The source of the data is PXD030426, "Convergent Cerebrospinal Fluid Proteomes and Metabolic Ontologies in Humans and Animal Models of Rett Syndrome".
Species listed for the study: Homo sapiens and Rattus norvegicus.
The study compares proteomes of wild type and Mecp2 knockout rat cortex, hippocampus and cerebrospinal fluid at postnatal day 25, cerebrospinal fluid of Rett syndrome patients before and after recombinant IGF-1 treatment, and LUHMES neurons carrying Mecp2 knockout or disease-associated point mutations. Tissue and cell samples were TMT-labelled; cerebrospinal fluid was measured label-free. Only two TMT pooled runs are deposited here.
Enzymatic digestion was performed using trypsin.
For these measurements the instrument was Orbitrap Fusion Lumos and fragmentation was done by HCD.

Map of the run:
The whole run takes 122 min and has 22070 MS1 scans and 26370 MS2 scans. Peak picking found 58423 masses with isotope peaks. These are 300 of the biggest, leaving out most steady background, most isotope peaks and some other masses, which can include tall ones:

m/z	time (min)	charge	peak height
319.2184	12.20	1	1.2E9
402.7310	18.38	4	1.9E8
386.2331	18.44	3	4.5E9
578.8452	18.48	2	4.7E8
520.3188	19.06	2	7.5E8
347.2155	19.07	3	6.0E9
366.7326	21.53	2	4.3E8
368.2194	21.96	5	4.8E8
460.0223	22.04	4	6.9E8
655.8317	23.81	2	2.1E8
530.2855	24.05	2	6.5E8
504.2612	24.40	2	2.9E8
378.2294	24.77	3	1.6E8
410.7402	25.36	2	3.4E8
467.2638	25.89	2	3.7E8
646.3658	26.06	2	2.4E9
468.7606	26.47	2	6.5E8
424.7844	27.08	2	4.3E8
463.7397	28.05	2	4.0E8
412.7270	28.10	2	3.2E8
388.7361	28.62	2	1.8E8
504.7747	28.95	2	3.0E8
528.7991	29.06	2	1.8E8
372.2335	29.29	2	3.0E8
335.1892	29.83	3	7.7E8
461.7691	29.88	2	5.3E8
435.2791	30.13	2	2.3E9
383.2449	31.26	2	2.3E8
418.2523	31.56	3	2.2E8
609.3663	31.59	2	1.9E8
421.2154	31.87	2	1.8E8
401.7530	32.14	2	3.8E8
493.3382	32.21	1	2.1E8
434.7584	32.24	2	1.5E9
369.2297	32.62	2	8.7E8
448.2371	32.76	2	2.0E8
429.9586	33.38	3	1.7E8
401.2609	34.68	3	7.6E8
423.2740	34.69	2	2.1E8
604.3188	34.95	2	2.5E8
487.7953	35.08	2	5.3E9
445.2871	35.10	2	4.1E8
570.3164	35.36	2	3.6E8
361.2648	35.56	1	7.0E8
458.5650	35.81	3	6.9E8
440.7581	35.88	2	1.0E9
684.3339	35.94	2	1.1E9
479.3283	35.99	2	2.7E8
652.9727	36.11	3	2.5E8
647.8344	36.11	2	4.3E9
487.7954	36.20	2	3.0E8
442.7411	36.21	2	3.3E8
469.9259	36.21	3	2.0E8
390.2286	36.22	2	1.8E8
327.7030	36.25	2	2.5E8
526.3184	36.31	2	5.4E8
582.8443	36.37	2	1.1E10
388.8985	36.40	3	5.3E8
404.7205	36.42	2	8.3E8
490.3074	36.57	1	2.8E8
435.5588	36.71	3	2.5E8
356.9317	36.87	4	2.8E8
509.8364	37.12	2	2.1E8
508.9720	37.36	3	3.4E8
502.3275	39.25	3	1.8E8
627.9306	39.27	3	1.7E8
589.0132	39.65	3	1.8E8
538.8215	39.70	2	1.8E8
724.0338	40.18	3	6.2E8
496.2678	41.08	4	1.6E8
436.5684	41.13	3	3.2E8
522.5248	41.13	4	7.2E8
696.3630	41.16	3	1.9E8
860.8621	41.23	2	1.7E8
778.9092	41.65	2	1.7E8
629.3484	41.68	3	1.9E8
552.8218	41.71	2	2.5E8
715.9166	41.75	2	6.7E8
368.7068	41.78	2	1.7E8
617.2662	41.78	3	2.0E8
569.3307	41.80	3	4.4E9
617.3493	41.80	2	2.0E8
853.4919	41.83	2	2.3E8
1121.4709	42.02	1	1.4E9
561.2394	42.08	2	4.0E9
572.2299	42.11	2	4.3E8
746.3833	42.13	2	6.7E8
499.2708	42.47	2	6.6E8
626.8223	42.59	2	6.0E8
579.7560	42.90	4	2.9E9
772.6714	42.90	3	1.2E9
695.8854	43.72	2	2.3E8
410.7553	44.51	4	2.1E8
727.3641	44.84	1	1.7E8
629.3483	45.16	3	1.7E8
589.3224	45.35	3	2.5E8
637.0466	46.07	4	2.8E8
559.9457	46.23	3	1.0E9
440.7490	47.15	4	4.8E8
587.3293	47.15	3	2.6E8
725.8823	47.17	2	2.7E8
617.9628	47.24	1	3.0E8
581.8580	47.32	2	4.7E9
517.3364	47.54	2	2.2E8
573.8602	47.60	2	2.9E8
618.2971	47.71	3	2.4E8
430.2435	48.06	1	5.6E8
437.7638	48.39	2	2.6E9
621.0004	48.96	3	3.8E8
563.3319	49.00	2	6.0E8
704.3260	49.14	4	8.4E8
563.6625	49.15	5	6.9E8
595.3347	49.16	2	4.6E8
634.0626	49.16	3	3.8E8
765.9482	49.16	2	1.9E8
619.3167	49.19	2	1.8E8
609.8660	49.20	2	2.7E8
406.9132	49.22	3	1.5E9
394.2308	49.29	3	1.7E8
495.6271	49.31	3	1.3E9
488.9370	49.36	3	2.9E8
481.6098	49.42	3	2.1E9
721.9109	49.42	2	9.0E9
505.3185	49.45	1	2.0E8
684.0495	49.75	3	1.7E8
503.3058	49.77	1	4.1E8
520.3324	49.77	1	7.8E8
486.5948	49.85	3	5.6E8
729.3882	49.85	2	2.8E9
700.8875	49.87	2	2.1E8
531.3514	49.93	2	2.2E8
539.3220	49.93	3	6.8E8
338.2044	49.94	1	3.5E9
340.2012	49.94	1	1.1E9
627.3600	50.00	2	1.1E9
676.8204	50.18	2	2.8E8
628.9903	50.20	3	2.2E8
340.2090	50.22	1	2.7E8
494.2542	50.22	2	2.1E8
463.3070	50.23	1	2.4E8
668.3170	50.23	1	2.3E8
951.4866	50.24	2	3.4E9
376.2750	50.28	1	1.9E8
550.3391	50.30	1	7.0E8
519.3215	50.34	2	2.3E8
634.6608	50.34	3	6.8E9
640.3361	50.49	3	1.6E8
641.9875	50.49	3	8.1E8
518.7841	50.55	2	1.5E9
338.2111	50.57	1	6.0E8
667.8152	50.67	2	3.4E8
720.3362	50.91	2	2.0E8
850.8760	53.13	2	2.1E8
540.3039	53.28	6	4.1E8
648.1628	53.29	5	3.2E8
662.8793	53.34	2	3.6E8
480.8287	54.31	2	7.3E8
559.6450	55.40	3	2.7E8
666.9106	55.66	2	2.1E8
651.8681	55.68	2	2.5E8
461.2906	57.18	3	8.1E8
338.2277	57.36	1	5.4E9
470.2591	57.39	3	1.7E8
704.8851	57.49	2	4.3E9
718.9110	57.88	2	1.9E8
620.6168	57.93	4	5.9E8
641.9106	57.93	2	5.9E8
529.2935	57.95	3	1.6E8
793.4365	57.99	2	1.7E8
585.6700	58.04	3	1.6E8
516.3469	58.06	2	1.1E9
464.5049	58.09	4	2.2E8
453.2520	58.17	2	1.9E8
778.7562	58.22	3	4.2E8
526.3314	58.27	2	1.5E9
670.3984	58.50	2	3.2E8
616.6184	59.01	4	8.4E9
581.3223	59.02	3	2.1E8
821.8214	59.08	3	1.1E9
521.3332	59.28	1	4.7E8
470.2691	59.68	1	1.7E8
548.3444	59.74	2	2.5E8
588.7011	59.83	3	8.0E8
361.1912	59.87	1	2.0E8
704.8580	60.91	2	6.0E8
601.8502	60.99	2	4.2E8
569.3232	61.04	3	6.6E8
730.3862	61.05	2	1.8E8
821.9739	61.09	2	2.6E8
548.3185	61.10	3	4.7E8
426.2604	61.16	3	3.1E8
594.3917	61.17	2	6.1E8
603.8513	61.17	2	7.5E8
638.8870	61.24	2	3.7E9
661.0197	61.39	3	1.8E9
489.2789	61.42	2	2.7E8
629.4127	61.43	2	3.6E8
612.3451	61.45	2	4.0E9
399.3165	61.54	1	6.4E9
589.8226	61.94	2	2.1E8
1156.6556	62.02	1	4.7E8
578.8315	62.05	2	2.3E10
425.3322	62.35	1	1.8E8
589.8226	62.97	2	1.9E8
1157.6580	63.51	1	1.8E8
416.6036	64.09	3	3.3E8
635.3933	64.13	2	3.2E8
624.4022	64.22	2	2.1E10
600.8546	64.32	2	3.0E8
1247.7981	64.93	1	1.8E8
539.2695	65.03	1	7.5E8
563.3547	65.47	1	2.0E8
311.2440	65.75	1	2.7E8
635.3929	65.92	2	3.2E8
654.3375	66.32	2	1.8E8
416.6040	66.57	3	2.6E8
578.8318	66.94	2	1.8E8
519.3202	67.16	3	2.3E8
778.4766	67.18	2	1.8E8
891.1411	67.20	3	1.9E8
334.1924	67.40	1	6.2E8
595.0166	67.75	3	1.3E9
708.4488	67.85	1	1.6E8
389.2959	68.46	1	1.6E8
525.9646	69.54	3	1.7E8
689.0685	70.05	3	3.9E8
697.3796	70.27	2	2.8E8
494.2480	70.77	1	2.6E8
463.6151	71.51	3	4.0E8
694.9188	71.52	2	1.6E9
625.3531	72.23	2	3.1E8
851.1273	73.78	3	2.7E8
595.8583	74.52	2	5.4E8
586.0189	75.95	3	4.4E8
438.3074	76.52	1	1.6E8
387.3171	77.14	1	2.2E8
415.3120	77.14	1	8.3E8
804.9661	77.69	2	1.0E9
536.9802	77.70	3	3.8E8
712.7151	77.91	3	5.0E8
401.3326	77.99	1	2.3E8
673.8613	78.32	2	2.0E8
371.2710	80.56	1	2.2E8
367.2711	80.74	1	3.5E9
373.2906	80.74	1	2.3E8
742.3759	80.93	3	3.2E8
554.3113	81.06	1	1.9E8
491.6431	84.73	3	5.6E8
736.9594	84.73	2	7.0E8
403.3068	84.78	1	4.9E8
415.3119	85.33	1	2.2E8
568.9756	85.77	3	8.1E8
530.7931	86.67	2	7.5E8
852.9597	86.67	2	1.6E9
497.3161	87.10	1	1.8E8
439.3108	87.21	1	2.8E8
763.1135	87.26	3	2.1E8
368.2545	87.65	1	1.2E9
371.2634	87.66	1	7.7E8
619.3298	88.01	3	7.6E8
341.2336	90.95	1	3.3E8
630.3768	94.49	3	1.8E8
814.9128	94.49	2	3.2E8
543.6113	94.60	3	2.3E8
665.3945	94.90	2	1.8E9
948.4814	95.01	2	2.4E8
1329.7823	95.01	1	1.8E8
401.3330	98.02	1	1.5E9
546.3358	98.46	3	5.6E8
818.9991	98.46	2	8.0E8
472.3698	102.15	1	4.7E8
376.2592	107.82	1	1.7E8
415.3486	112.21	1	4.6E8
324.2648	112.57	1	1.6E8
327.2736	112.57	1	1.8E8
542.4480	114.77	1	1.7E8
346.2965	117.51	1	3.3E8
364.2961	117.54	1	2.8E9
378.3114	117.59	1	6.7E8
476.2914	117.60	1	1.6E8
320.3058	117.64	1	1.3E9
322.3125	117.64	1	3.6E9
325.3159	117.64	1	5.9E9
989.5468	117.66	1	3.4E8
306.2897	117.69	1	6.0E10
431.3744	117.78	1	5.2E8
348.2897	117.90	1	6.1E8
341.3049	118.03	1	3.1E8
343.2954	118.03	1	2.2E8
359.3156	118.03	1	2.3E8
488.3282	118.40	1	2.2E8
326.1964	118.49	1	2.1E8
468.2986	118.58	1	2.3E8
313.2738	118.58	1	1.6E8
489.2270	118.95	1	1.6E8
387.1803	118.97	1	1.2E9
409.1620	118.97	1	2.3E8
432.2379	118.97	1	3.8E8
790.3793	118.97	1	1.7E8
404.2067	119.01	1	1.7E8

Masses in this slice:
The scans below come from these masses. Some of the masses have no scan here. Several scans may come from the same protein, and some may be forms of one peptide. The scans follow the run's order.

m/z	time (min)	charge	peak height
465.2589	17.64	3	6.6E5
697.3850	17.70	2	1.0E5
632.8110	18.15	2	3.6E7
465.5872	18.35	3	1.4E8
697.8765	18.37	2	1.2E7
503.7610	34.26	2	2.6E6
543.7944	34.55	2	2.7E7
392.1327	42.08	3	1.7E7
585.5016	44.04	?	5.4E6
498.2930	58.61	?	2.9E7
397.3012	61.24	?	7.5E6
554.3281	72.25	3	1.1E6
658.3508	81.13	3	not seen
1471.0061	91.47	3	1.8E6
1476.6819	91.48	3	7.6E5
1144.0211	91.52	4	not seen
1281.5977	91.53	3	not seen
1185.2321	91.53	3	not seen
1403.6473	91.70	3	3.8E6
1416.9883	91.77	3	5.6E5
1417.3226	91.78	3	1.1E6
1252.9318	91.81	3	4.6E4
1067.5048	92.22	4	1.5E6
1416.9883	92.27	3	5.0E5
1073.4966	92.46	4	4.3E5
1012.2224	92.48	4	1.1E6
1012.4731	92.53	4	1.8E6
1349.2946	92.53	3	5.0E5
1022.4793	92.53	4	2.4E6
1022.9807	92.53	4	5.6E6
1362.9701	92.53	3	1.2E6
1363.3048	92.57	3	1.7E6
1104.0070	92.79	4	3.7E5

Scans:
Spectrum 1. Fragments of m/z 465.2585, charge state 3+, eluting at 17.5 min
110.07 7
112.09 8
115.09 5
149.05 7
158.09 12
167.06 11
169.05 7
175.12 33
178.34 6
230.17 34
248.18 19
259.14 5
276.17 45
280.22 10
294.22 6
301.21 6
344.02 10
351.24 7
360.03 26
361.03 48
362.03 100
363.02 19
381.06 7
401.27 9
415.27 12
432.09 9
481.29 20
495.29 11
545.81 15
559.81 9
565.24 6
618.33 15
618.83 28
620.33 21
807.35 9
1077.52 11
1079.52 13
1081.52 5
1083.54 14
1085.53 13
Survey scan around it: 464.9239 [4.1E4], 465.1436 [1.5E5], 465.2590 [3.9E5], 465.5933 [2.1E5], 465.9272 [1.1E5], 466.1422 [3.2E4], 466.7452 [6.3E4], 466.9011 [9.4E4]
Best match: [TMT6plex]-K[TMT6plex]NQC[Carbamidomethyl]ETR
Certainty: secure
Annotation:
- R-17 immonium, 112.09
- y1-17, 158.09
- y1, 175.12
- tag ion, 230.17
- y2-17, 259.14
- y2, 276.17
- b1^2, 294.22
- b2^2, 351.24
- b3^2, 415.27
- b4^2, 495.29
- b5^2, 559.81
- y4, 565.24
- y6, 807.35

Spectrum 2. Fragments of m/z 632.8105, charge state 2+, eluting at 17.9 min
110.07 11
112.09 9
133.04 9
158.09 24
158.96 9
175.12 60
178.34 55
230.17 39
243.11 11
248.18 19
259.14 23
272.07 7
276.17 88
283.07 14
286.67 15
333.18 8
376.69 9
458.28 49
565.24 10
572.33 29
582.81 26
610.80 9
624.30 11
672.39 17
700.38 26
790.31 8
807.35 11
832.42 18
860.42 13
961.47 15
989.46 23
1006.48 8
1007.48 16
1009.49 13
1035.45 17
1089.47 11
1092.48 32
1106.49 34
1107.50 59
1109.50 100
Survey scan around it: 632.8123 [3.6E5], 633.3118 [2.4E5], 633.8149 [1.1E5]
Against scan 1, this peptide measures about 129.15 Da lighter. Recurring here: that scan's y1, y2, y4 and y6.
Best match: [TMT6plex]-K[Succinyl]NQC[Carbamidomethyl]ETR
Certainty: probable
Annotation:
- R-17 immonium, 112.09
- C(cam) immonium, 133.04
- y1-17, 158.09
- y1, 175.12
- tag ion, 230.17
- NQ internal, 243.11
- y2-17, 259.14
- y2, 276.17
- b1, 458.28
- y4, 565.24
- b2, 572.33
- precursor-17^2, 624.30
- a3, 672.39
- b3, 700.38
- y6-17, 790.31
- y6, 807.35
- a4, 832.42
- b4, 860.42
- a5, 961.47
- b5, 989.46

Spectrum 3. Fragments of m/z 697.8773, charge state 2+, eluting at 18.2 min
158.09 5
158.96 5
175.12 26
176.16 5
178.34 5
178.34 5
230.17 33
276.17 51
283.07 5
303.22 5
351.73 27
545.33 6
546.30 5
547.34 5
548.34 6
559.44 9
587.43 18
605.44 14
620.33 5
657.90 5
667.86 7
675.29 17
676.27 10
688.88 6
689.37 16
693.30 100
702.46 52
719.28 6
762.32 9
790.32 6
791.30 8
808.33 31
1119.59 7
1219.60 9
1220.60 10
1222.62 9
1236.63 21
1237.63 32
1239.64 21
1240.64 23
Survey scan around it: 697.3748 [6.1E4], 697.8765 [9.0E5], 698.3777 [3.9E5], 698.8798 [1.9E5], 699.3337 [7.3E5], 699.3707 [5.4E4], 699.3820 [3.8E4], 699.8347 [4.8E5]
Relative to scan 1, the neutral mass is about 0.99 Da heavier. Recurring here: scan 1's y1 and y2. Shifted by that mass: scan 1's y6 to 808.33.
Best match: [TMT6plex]-K[TMT6plex]N[Deamidated]QC[Carbamidomethyl]ETR
Certainty: probable
Annotation:
- y1-17, 158.09
- y1, 175.12
- tag ion, 230.17
- y2, 276.17
- a1, 559.44
- b1, 587.43
- y5-18, 675.29
- y5-17, 676.27
- precursor-18^2, 688.88
- precursor-17^2, 689.37
- y5, 693.30
- b2, 702.46
- y6-18, 790.32
- y6-17, 791.30
- y6, 808.33
- b5, 1119.59

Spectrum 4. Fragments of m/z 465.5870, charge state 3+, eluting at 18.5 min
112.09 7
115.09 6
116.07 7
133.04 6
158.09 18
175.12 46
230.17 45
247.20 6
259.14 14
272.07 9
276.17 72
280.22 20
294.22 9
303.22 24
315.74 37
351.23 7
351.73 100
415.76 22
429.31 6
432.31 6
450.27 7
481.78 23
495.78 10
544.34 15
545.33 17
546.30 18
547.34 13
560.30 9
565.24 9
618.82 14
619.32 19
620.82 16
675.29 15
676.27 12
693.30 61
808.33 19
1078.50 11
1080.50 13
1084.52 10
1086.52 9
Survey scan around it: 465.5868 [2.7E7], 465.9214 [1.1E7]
The same neutral mass as scan 3, at another charge and at about the same time. Shared peaks include scan 3's y1, y2, y5 and y6.
Best match: [TMT6plex]-K[TMT6plex]N[Deamidated]QC[Carbamidomethyl]ETR
Certainty: secure
Annotation:
- R-17 immonium, 112.09
- C(cam) immonium, 133.04
- y1-17, 158.09
- y1, 175.12
- tag ion, 230.17
- y2-17, 259.14
- y2, 276.17
- b1^2, 294.22
- b2^2, 351.73
- b3^2, 415.76
- b4^2, 495.78
- b5^2, 560.30
- y4, 565.24
- y5-18, 675.29
- y5-17, 676.27
- y5, 693.30
- y6, 808.33

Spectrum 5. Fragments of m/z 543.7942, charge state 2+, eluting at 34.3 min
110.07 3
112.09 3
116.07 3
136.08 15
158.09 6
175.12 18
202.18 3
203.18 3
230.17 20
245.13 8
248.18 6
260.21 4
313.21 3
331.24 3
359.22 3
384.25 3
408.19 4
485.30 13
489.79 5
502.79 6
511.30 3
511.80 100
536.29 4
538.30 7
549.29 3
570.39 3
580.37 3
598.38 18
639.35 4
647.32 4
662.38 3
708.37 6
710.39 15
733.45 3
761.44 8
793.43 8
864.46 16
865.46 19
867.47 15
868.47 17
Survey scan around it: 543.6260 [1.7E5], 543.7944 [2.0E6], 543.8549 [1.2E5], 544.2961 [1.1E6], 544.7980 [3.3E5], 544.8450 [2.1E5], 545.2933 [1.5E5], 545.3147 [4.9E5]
Best match: [TMT6plex]-M[Oxidation]ATLYSR
Certainty: secure
Annotation:
- R-17 immonium, 112.09
- Y immonium, 136.08
- y1-17, 158.09
- y1, 175.12
- tag ion, 230.17
- y2-17, 245.13
- b2-64, 384.25
- y3-17, 408.19
- b3-64, 485.30
- precursor-64^2, 511.80
- y4, 538.30
- b3, 549.29
- b4-64, 598.38
- y5, 639.35
- b4, 662.38
- y6, 710.39
- b5-64, 761.44

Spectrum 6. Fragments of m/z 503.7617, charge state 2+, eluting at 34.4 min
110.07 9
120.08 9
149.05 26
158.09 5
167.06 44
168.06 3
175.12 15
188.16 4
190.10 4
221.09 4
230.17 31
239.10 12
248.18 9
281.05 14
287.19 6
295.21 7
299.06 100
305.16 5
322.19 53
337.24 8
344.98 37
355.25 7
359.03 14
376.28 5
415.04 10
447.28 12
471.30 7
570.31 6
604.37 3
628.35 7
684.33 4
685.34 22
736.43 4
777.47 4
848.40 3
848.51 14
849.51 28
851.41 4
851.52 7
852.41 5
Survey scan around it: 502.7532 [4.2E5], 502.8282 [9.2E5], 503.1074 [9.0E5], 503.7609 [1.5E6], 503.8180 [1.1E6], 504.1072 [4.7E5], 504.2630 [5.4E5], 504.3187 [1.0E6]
Best match: [TMT6plex]-GPGEDFR
Certainty: probable
Annotation:
- F immonium, 120.08
- y1-17, 158.09
- y1, 175.12
- tag ion, 230.17
- b1, 287.19
- y2-17, 305.16
- y2, 322.19
- b4, 570.31
- b5, 685.34

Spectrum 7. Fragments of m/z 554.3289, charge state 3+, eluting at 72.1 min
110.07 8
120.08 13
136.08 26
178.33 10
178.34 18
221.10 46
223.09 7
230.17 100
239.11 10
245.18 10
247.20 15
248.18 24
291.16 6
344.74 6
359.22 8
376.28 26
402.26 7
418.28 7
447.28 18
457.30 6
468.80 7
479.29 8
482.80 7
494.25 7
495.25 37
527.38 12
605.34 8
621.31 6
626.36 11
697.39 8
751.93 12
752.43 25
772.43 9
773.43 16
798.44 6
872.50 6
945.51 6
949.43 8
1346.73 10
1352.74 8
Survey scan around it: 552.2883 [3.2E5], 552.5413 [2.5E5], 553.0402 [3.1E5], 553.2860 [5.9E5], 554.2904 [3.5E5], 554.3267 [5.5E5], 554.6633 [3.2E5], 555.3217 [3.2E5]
Best match: [TMT6plex]-EK[TMT6plex]FTAFCK[TMT6plex]
Certainty: secure
Annotation:
- F immonium, 120.08
- tag ion, 230.17
- b1, 359.22
- y1, 376.28
- y2, 479.29
- b4^2, 482.80
- y3, 626.36
- y4, 697.39
- y5, 798.44
- y6, 945.51

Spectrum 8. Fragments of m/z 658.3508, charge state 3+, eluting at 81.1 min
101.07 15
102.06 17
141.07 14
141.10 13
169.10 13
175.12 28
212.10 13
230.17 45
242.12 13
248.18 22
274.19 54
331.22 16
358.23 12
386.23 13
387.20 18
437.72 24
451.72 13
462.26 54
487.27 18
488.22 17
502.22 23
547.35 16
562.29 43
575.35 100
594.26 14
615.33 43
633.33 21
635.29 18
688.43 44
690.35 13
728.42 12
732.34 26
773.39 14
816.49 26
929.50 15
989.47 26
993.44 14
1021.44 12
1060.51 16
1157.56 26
Best match: [TMT6plex]-TMLLQPAGSLGSYSYR
Certainty: secure
Annotation:
- Q immonium, 101.07
- y1, 175.12
- tag ion, 230.17
- b1, 331.22
- b2, 462.26
- a3, 547.35
- b3, 575.35
- b4, 688.43
- y6, 732.34
- b5, 816.49
- y9, 989.47
- y10, 1060.51
- y11, 1157.56

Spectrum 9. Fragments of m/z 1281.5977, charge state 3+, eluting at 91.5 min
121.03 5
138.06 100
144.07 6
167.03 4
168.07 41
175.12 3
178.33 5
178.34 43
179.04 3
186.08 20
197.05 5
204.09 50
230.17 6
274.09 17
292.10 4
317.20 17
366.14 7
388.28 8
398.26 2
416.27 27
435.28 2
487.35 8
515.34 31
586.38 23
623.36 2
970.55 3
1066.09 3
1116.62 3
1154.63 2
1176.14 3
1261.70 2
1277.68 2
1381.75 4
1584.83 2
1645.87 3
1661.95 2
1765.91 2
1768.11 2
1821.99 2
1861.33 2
Best match: [TMT6plex]-SVVAPATDGGLNLTSTFLR plus an N-glycan near 1695 Da; its composition is open
Certainty: probable
Annotation:
- ox HexNAc fragment, 138.06
- ox HexNAc fragment, 144.07
- ox HexNAc-2H2O, 168.07
- y1, 175.12
- ox HexNAc-H2O, 186.08
- ox HexNAc, 204.09
- tag ion, 230.17
- ox NeuAc-H2O, 274.09
- ox NeuAc, 292.10
- b1, 317.20
- ox HexHexNAc, 366.14
- a2, 388.28
- b2-18, 398.26
- b2, 416.27
- y3, 435.28
- a3, 487.35
- b3, 515.34
- b4, 586.38
- y5, 623.36
- b8, 970.55
- Y1^2, 1176.14
- Y2^2, 1277.68

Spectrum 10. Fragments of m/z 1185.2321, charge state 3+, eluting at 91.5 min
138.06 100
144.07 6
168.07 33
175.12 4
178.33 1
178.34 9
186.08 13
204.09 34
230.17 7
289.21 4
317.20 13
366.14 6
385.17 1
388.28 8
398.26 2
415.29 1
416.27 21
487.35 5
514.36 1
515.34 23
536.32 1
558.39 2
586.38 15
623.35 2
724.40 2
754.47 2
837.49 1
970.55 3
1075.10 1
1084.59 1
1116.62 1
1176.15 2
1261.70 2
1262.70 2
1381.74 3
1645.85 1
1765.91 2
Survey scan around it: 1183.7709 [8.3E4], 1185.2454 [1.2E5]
Best match: unassigned

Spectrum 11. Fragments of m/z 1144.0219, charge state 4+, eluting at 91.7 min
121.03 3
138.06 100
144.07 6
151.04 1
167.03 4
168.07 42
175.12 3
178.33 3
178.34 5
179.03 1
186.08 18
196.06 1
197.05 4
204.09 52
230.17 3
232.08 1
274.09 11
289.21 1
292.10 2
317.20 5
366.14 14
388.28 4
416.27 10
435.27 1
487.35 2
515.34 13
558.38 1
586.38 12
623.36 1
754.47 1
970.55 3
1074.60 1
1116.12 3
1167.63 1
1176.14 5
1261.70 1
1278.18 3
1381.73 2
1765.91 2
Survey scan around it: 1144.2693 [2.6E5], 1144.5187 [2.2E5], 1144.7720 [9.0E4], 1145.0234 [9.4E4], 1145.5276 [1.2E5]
Best match: [TMT6plex]-SVVAPATDGGLNLTSTFLR plus an N-glycan near 2425 Da; its composition is open
Certainty: probable
Annotation:
- ox HexNAc fragment, 138.06
- ox HexNAc fragment, 144.07
- ox HexNAc-2H2O, 168.07
- y1, 175.12
- ox HexNAc-H2O, 186.08
- ox HexNAc, 204.09
- tag ion, 230.17
- ox NeuAc-H2O, 274.09
- a1, 289.21
- ox NeuAc, 292.10
- b1, 317.20
- ox HexHexNAc, 366.14
- a2, 388.28
- b2, 416.27
- y3, 435.27
- a3, 487.35
- b3, 515.34
- a4, 558.38
- b4, 586.38
- y5, 623.36
- b6, 754.47
- b8, 970.55
- Y0^2, 1074.60
- Y1^2, 1176.14

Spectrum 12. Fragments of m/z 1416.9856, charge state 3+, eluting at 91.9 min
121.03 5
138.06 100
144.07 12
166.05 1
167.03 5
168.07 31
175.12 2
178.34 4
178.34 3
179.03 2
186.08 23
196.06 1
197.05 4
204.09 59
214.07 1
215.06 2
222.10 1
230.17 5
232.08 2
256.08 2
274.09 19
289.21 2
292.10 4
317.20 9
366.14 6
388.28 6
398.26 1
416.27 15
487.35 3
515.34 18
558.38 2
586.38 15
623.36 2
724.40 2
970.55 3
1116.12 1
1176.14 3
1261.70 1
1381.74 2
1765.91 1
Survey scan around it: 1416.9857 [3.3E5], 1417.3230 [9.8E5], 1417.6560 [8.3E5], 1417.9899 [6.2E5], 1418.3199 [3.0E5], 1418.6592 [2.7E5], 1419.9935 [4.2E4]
Best match: no peptide assigned

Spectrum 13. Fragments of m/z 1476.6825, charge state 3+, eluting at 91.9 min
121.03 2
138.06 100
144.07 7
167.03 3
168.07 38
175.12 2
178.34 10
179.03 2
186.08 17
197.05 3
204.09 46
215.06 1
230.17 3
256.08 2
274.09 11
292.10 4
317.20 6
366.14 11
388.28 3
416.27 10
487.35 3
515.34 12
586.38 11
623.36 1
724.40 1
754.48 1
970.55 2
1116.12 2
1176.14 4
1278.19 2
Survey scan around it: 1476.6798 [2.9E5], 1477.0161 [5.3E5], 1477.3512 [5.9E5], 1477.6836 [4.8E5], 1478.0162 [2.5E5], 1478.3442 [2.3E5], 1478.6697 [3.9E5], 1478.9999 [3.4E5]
Best match: unassigned

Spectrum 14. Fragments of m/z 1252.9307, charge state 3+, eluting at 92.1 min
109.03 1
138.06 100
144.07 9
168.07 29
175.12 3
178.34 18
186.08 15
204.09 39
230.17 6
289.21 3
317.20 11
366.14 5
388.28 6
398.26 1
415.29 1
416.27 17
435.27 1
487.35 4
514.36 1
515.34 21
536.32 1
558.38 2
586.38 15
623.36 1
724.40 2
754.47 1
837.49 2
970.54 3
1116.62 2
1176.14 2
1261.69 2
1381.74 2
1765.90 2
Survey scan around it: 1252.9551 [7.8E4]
Best match: no reliable match

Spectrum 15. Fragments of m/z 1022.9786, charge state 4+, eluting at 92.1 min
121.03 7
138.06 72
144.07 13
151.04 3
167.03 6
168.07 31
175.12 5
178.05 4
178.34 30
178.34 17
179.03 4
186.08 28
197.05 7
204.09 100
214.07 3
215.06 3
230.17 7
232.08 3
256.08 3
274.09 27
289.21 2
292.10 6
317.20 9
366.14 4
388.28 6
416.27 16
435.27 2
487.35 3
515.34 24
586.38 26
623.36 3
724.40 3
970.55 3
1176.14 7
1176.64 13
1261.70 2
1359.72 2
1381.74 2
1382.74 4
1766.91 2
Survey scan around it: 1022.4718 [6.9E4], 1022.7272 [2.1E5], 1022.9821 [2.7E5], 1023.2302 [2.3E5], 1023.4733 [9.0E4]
Best match: no confident match

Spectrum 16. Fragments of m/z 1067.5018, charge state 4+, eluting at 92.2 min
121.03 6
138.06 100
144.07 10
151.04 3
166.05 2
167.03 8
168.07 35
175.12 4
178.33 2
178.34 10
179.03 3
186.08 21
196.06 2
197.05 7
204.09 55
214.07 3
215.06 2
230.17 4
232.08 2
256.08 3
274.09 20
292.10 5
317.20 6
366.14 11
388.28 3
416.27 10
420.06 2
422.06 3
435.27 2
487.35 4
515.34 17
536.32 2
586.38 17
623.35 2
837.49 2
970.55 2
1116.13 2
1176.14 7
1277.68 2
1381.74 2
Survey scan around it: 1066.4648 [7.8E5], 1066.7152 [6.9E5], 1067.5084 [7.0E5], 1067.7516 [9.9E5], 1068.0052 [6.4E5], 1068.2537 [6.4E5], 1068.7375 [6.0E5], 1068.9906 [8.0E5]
Best match: [TMT6plex]-SVVAPATDGGLNLTSTFLR with an N-glycan of about 2118 Da, composition not settled, taking the precursor as the M+1 isotope peak
Certainty: probable
Annotation:
- ox HexNAc fragment, 138.06
- ox HexNAc fragment, 144.07
- ox HexNAc-2H2O, 168.07
- y1, 175.12
- ox HexNAc-H2O, 186.08
- ox HexNAc, 204.09
- tag ion, 230.17
- b1, 317.20
- ox HexHexNAc, 366.14
- a2, 388.28
- b2, 416.27
- y3, 435.27
- a3, 487.35
- b3, 515.34
- y4, 536.32
- b4, 586.38
- y5, 623.35
- y7, 837.49
- b8, 970.55
- Y1^2, 1176.14
- Y2^2, 1277.68

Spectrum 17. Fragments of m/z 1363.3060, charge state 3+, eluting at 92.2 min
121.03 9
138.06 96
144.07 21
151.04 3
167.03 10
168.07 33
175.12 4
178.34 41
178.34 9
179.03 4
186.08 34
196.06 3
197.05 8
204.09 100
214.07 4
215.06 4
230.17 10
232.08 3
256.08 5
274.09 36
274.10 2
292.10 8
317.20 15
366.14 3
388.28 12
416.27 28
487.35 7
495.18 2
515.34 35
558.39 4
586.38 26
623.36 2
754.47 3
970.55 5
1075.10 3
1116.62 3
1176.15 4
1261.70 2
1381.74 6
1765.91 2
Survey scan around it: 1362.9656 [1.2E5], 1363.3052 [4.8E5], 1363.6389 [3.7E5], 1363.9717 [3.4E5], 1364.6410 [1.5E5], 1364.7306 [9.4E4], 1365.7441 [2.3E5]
Best match: not identified

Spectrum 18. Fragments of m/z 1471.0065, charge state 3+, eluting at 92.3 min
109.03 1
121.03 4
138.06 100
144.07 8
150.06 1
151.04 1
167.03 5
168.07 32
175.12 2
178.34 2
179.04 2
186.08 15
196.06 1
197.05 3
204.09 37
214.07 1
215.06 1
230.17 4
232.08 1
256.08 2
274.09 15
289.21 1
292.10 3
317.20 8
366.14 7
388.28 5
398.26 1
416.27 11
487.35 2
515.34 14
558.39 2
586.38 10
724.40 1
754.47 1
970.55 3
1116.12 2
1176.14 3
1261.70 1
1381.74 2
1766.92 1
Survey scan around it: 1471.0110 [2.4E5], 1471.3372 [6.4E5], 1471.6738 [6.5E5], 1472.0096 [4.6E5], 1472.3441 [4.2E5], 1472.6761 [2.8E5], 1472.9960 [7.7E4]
Best match: no reliable match

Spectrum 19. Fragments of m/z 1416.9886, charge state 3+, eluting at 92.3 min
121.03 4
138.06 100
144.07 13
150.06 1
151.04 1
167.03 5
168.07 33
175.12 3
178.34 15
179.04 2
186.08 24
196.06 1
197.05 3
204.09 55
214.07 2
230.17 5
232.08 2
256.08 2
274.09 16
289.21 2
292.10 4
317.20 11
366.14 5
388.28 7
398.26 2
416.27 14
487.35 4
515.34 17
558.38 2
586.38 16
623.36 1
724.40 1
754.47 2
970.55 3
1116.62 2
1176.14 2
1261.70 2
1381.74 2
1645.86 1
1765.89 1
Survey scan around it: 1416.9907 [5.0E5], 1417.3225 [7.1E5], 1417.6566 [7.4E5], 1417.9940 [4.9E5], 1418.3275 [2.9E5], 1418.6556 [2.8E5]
Best match: unassigned

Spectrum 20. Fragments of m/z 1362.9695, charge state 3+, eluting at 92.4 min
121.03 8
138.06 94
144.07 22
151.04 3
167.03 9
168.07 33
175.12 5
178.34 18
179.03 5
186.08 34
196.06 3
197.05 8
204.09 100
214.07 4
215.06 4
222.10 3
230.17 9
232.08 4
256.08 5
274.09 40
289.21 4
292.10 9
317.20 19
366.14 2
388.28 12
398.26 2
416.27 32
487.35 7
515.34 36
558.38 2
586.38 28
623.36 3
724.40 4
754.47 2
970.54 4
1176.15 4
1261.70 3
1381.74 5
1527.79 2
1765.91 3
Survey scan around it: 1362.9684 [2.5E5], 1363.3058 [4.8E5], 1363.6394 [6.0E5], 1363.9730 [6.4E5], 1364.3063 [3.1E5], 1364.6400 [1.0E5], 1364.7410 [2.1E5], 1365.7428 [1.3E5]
Best match: not identified

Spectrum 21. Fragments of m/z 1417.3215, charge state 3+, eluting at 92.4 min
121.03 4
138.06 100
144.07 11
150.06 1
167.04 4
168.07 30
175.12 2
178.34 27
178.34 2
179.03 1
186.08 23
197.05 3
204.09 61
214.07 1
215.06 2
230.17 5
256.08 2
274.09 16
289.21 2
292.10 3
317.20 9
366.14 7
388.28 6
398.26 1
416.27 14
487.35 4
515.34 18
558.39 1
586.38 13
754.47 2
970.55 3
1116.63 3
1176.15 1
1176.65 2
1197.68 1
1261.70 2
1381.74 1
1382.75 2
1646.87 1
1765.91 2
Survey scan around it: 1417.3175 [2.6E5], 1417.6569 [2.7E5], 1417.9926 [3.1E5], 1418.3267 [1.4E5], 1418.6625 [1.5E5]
Best match: unassigned

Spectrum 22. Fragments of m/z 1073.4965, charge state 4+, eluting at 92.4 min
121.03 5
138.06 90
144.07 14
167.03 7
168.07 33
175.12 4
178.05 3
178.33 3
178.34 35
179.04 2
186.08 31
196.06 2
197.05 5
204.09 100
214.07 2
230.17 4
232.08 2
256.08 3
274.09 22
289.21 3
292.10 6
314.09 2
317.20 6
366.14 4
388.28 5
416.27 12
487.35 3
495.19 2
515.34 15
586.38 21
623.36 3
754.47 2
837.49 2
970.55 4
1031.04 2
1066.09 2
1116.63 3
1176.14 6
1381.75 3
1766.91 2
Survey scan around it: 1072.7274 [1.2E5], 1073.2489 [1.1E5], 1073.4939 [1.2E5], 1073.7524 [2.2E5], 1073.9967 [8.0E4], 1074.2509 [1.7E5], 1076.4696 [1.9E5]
Best match: unidentified

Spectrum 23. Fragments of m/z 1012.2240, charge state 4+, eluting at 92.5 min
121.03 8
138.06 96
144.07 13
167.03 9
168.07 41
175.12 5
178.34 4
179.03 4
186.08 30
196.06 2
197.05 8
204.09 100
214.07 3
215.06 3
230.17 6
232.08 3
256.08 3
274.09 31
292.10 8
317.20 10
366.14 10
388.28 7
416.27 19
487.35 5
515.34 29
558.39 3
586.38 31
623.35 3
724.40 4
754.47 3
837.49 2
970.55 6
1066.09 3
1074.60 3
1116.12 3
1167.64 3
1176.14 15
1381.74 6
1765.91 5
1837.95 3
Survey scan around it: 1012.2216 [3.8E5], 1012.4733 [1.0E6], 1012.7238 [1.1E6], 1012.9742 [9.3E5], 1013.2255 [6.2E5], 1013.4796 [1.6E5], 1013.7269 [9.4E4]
Best match: [TMT6plex]-SVVAPATDGGLNLTSTFLR carrying about 1898 Da of N-glycan of unsettled composition
Certainty: probable
Annotation:
- ox HexNAc fragment, 138.06
- ox HexNAc fragment, 144.07
- ox HexNAc-2H2O, 168.07
- y1, 175.12
- ox HexNAc-H2O, 186.08
- ox HexNAc, 204.09
- tag ion, 230.17
- ox NeuAc-H2O, 274.09
- ox NeuAc, 292.10
- b1, 317.20
- ox HexHexNAc, 366.14
- a2, 388.28
- b2, 416.27
- a3, 487.35
- b3, 515.34
- a4, 558.39
- b4, 586.38
- y5, 623.35
- y6, 724.40
- b6, 754.47
- y7, 837.49
- b8, 970.55
- Y0^2, 1074.60
- Y1^2, 1176.14

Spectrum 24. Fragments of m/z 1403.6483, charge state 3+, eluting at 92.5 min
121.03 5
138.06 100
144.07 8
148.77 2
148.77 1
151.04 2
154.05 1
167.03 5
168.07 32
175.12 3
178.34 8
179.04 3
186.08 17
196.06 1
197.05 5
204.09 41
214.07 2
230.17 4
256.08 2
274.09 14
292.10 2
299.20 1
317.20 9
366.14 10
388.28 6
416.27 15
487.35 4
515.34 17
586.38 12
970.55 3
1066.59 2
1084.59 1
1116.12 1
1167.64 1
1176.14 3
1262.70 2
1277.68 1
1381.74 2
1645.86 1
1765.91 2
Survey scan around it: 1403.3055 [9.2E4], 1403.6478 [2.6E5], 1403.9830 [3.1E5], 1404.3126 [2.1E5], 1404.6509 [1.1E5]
Best match: [TMT6plex]-SVVAPATDGGLNLTSTFLR, glycosylated (about 2061 Da of glycan, composition uncertain)
Certainty: probable
Annotation:
- ox HexNAc fragment, 138.06
- ox HexNAc fragment, 144.07
- ox HexNAc-2H2O, 168.07
- y1, 175.12
- ox HexNAc-H2O, 186.08
- ox HexNAc, 204.09
- tag ion, 230.17
- b1, 317.20
- ox HexHexNAc, 366.14
- a2, 388.28
- b2, 416.27
- a3, 487.35
- b3, 515.34
- b4, 586.38
- b8, 970.55
- b10, 1084.59
- Y1^2, 1176.14
- Y2^2, 1277.68

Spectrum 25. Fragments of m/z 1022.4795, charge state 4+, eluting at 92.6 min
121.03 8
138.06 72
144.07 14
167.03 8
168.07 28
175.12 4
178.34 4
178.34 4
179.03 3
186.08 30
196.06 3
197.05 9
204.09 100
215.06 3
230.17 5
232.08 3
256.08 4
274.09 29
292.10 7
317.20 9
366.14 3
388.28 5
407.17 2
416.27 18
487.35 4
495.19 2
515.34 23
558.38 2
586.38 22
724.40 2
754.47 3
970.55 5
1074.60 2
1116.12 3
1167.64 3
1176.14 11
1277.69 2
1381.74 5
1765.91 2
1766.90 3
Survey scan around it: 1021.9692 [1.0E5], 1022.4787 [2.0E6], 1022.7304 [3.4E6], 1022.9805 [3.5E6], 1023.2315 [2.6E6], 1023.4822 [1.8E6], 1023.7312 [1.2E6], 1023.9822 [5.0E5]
Best match: [TMT6plex]-SVVAPATDGGLNLTSTFLR plus an N-glycan near 1939 Da; its composition is open
Certainty: probable
Annotation:
- ox HexNAc fragment, 138.06
- ox HexNAc fragment, 144.07
- ox HexNAc-2H2O, 168.07
- y1, 175.12
- ox HexNAc-H2O, 186.08
- ox HexNAc, 204.09
- tag ion, 230.17
- ox NeuAc-H2O, 274.09
- ox NeuAc, 292.10
- b1, 317.20
- ox HexHexNAc, 366.14
- a2, 388.28
- b2, 416.27
- a3, 487.35
- b3, 515.34
- a4, 558.38
- b4, 586.38
- y6, 724.40
- b6, 754.47
- b8, 970.55
- Y0^2, 1074.60
- Y1^2, 1176.14
- Y2^2, 1277.69

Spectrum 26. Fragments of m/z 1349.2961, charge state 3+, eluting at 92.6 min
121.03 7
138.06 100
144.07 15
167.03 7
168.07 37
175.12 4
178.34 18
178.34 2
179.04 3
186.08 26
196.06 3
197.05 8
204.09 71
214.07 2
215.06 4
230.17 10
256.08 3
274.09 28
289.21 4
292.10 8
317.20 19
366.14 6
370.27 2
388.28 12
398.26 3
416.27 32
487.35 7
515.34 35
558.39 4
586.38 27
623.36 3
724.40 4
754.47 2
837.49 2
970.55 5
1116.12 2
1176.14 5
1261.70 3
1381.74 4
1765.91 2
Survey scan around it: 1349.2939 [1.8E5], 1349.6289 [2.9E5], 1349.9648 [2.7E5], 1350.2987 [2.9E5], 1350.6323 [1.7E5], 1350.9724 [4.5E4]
Best match: no confident match

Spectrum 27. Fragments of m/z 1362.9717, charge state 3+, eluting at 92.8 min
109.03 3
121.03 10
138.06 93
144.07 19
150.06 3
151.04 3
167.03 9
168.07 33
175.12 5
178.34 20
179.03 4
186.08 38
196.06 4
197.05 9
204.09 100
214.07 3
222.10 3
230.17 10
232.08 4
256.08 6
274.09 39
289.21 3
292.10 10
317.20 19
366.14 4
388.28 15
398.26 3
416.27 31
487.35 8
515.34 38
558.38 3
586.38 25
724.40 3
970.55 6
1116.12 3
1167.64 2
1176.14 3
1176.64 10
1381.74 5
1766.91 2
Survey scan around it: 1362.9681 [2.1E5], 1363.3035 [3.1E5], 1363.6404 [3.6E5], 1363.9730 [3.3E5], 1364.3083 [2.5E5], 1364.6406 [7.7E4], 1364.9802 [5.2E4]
Best match: no peptide assigned

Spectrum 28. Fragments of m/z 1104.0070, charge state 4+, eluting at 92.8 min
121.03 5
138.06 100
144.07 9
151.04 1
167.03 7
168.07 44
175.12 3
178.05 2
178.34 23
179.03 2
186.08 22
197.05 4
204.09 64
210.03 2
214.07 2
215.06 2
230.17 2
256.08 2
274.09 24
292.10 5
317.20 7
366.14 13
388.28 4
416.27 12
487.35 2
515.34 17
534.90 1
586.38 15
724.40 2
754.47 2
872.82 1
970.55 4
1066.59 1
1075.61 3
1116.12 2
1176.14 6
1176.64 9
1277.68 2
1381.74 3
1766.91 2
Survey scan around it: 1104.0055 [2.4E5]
Best match: [TMT6plex]-SVVAPATDGGLNLTSTFLR plus an N-glycan near 2264 Da; its composition is open, taking the precursor as the M+1 isotope peak
Certainty: probable
Annotation:
- ox HexNAc fragment, 138.06
- ox HexNAc fragment, 144.07
- ox HexNAc-2H2O, 168.07
- y1, 175.12
- ox HexNAc-H2O, 186.08
- ox HexNAc, 204.09
- tag ion, 230.17
- b1, 317.20
- ox HexHexNAc, 366.14
- a2, 388.28
- b2, 416.27
- a3, 487.35
- b3, 515.34
- b4, 586.38
- y6, 724.40
- b6, 754.47
- b8, 970.55
- Y1^2, 1176.14
- Y1^2 isotope, 1176.64
- Y2^2, 1277.68

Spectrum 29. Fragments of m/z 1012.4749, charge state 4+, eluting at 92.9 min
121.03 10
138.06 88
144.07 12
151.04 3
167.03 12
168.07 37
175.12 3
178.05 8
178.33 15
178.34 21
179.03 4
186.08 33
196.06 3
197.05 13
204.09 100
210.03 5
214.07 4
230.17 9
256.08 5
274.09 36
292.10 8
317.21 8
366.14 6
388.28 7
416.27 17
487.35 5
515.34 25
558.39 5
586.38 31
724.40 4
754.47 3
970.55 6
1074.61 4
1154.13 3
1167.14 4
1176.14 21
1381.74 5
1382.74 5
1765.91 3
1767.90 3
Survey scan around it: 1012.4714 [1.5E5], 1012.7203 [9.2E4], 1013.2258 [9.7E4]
Best match: [TMT6plex]-SVVAPATDGGLNLTSTFLR, glycosylated (about 1899 Da of glycan, composition uncertain)
Certainty: probable
Annotation:
- ox HexNAc fragment, 138.06
- ox HexNAc fragment, 144.07
- ox HexNAc-2H2O, 168.07
- y1, 175.12
- ox HexNAc-H2O, 186.08
- ox HexNAc, 204.09
- tag ion, 230.17
- b1, 317.21
- ox HexHexNAc, 366.14
- a2, 388.28
- b2, 416.27
- a3, 487.35
- b3, 515.34
- a4, 558.39
- b4, 586.38
- y6, 724.40
- b6, 754.47
- b8, 970.55
- Y0^2, 1074.61
- Y1^2, 1176.14

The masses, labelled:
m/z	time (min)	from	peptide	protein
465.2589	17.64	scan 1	[TMT6plex]-K[TMT6plex]NQC[Carbamidomethyl]ETR	PTGDS
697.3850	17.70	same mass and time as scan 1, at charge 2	[TMT6plex]-K[TMT6plex]NQC[Carbamidomethyl]ETR	PTGDS
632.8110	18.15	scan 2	[TMT6plex]-K[Succinyl]NQC[Carbamidomethyl]ETR	PTGDS
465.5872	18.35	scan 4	[TMT6plex]-K[TMT6plex]N[Deamidated]QC[Carbamidomethyl]ETR	PTGDS
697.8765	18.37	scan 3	[TMT6plex]-K[TMT6plex]N[Deamidated]QC[Carbamidomethyl]ETR	PTGDS
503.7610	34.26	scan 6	[TMT6plex]-GPGEDFR	PTGDS
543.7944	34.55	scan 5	[TMT6plex]-M[Oxidation]ATLYSR	PTGDS
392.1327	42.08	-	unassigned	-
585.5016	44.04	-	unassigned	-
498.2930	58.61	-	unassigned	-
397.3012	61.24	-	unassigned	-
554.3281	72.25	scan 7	[TMT6plex]-EK[TMT6plex]FTAFCK[TMT6plex]	PTGDS
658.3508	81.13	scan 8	[TMT6plex]-TMLLQPAGSLGSYSYR	PTGDS
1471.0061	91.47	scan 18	unassigned	-
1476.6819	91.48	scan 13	unassigned	-
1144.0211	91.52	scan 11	[TMT6plex]-SVVAPATDGGLNLTSTFLR with an N-glycan of about 2425 Da, composition not settled	PTGDS
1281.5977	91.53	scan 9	[TMT6plex]-SVVAPATDGGLNLTSTFLR carrying about 1695 Da of N-glycan of unsettled composition	PTGDS
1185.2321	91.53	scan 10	unassigned	-
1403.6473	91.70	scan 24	[TMT6plex]-SVVAPATDGGLNLTSTFLR, glycosylated (about 2061 Da of glycan, composition uncertain)	PTGDS
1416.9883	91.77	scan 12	unassigned	-
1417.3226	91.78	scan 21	unassigned	-
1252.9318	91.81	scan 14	unassigned	-
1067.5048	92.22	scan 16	[TMT6plex]-SVVAPATDGGLNLTSTFLR plus an N-glycan near 2118 Da; its composition is open, taking the precursor as the M+1 isotope peak	PTGDS
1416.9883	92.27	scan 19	unassigned	-
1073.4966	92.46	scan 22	unassigned	-
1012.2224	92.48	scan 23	[TMT6plex]-SVVAPATDGGLNLTSTFLR carrying about 1898 Da of N-glycan of unsettled composition	PTGDS
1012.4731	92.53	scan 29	[TMT6plex]-SVVAPATDGGLNLTSTFLR carrying about 1899 Da of N-glycan of unsettled composition	PTGDS
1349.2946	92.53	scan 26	unassigned	-
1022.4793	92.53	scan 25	[TMT6plex]-SVVAPATDGGLNLTSTFLR with an N-glycan of about 1939 Da, composition not settled	PTGDS
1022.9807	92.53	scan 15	unassigned	-
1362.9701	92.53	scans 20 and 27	unassigned	-
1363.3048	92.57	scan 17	unassigned	-
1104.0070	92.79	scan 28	[TMT6plex]-SVVAPATDGGLNLTSTFLR carrying about 2264 Da of N-glycan of unsettled composition, taking the precursor as the M+1 isotope peak	PTGDS

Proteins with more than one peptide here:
- Scans 1, 2, 3, 4, 5, 6, 7, 8, 9, 11, 16, 23, 24, 25, 28 and 29: 6 peptides of Prostaglandin-H2 D-isomerase (PTGDS, P41222, Homo sapiens). These scans cover residues 67-108, 138-151 and 161-168 of its 190 residues.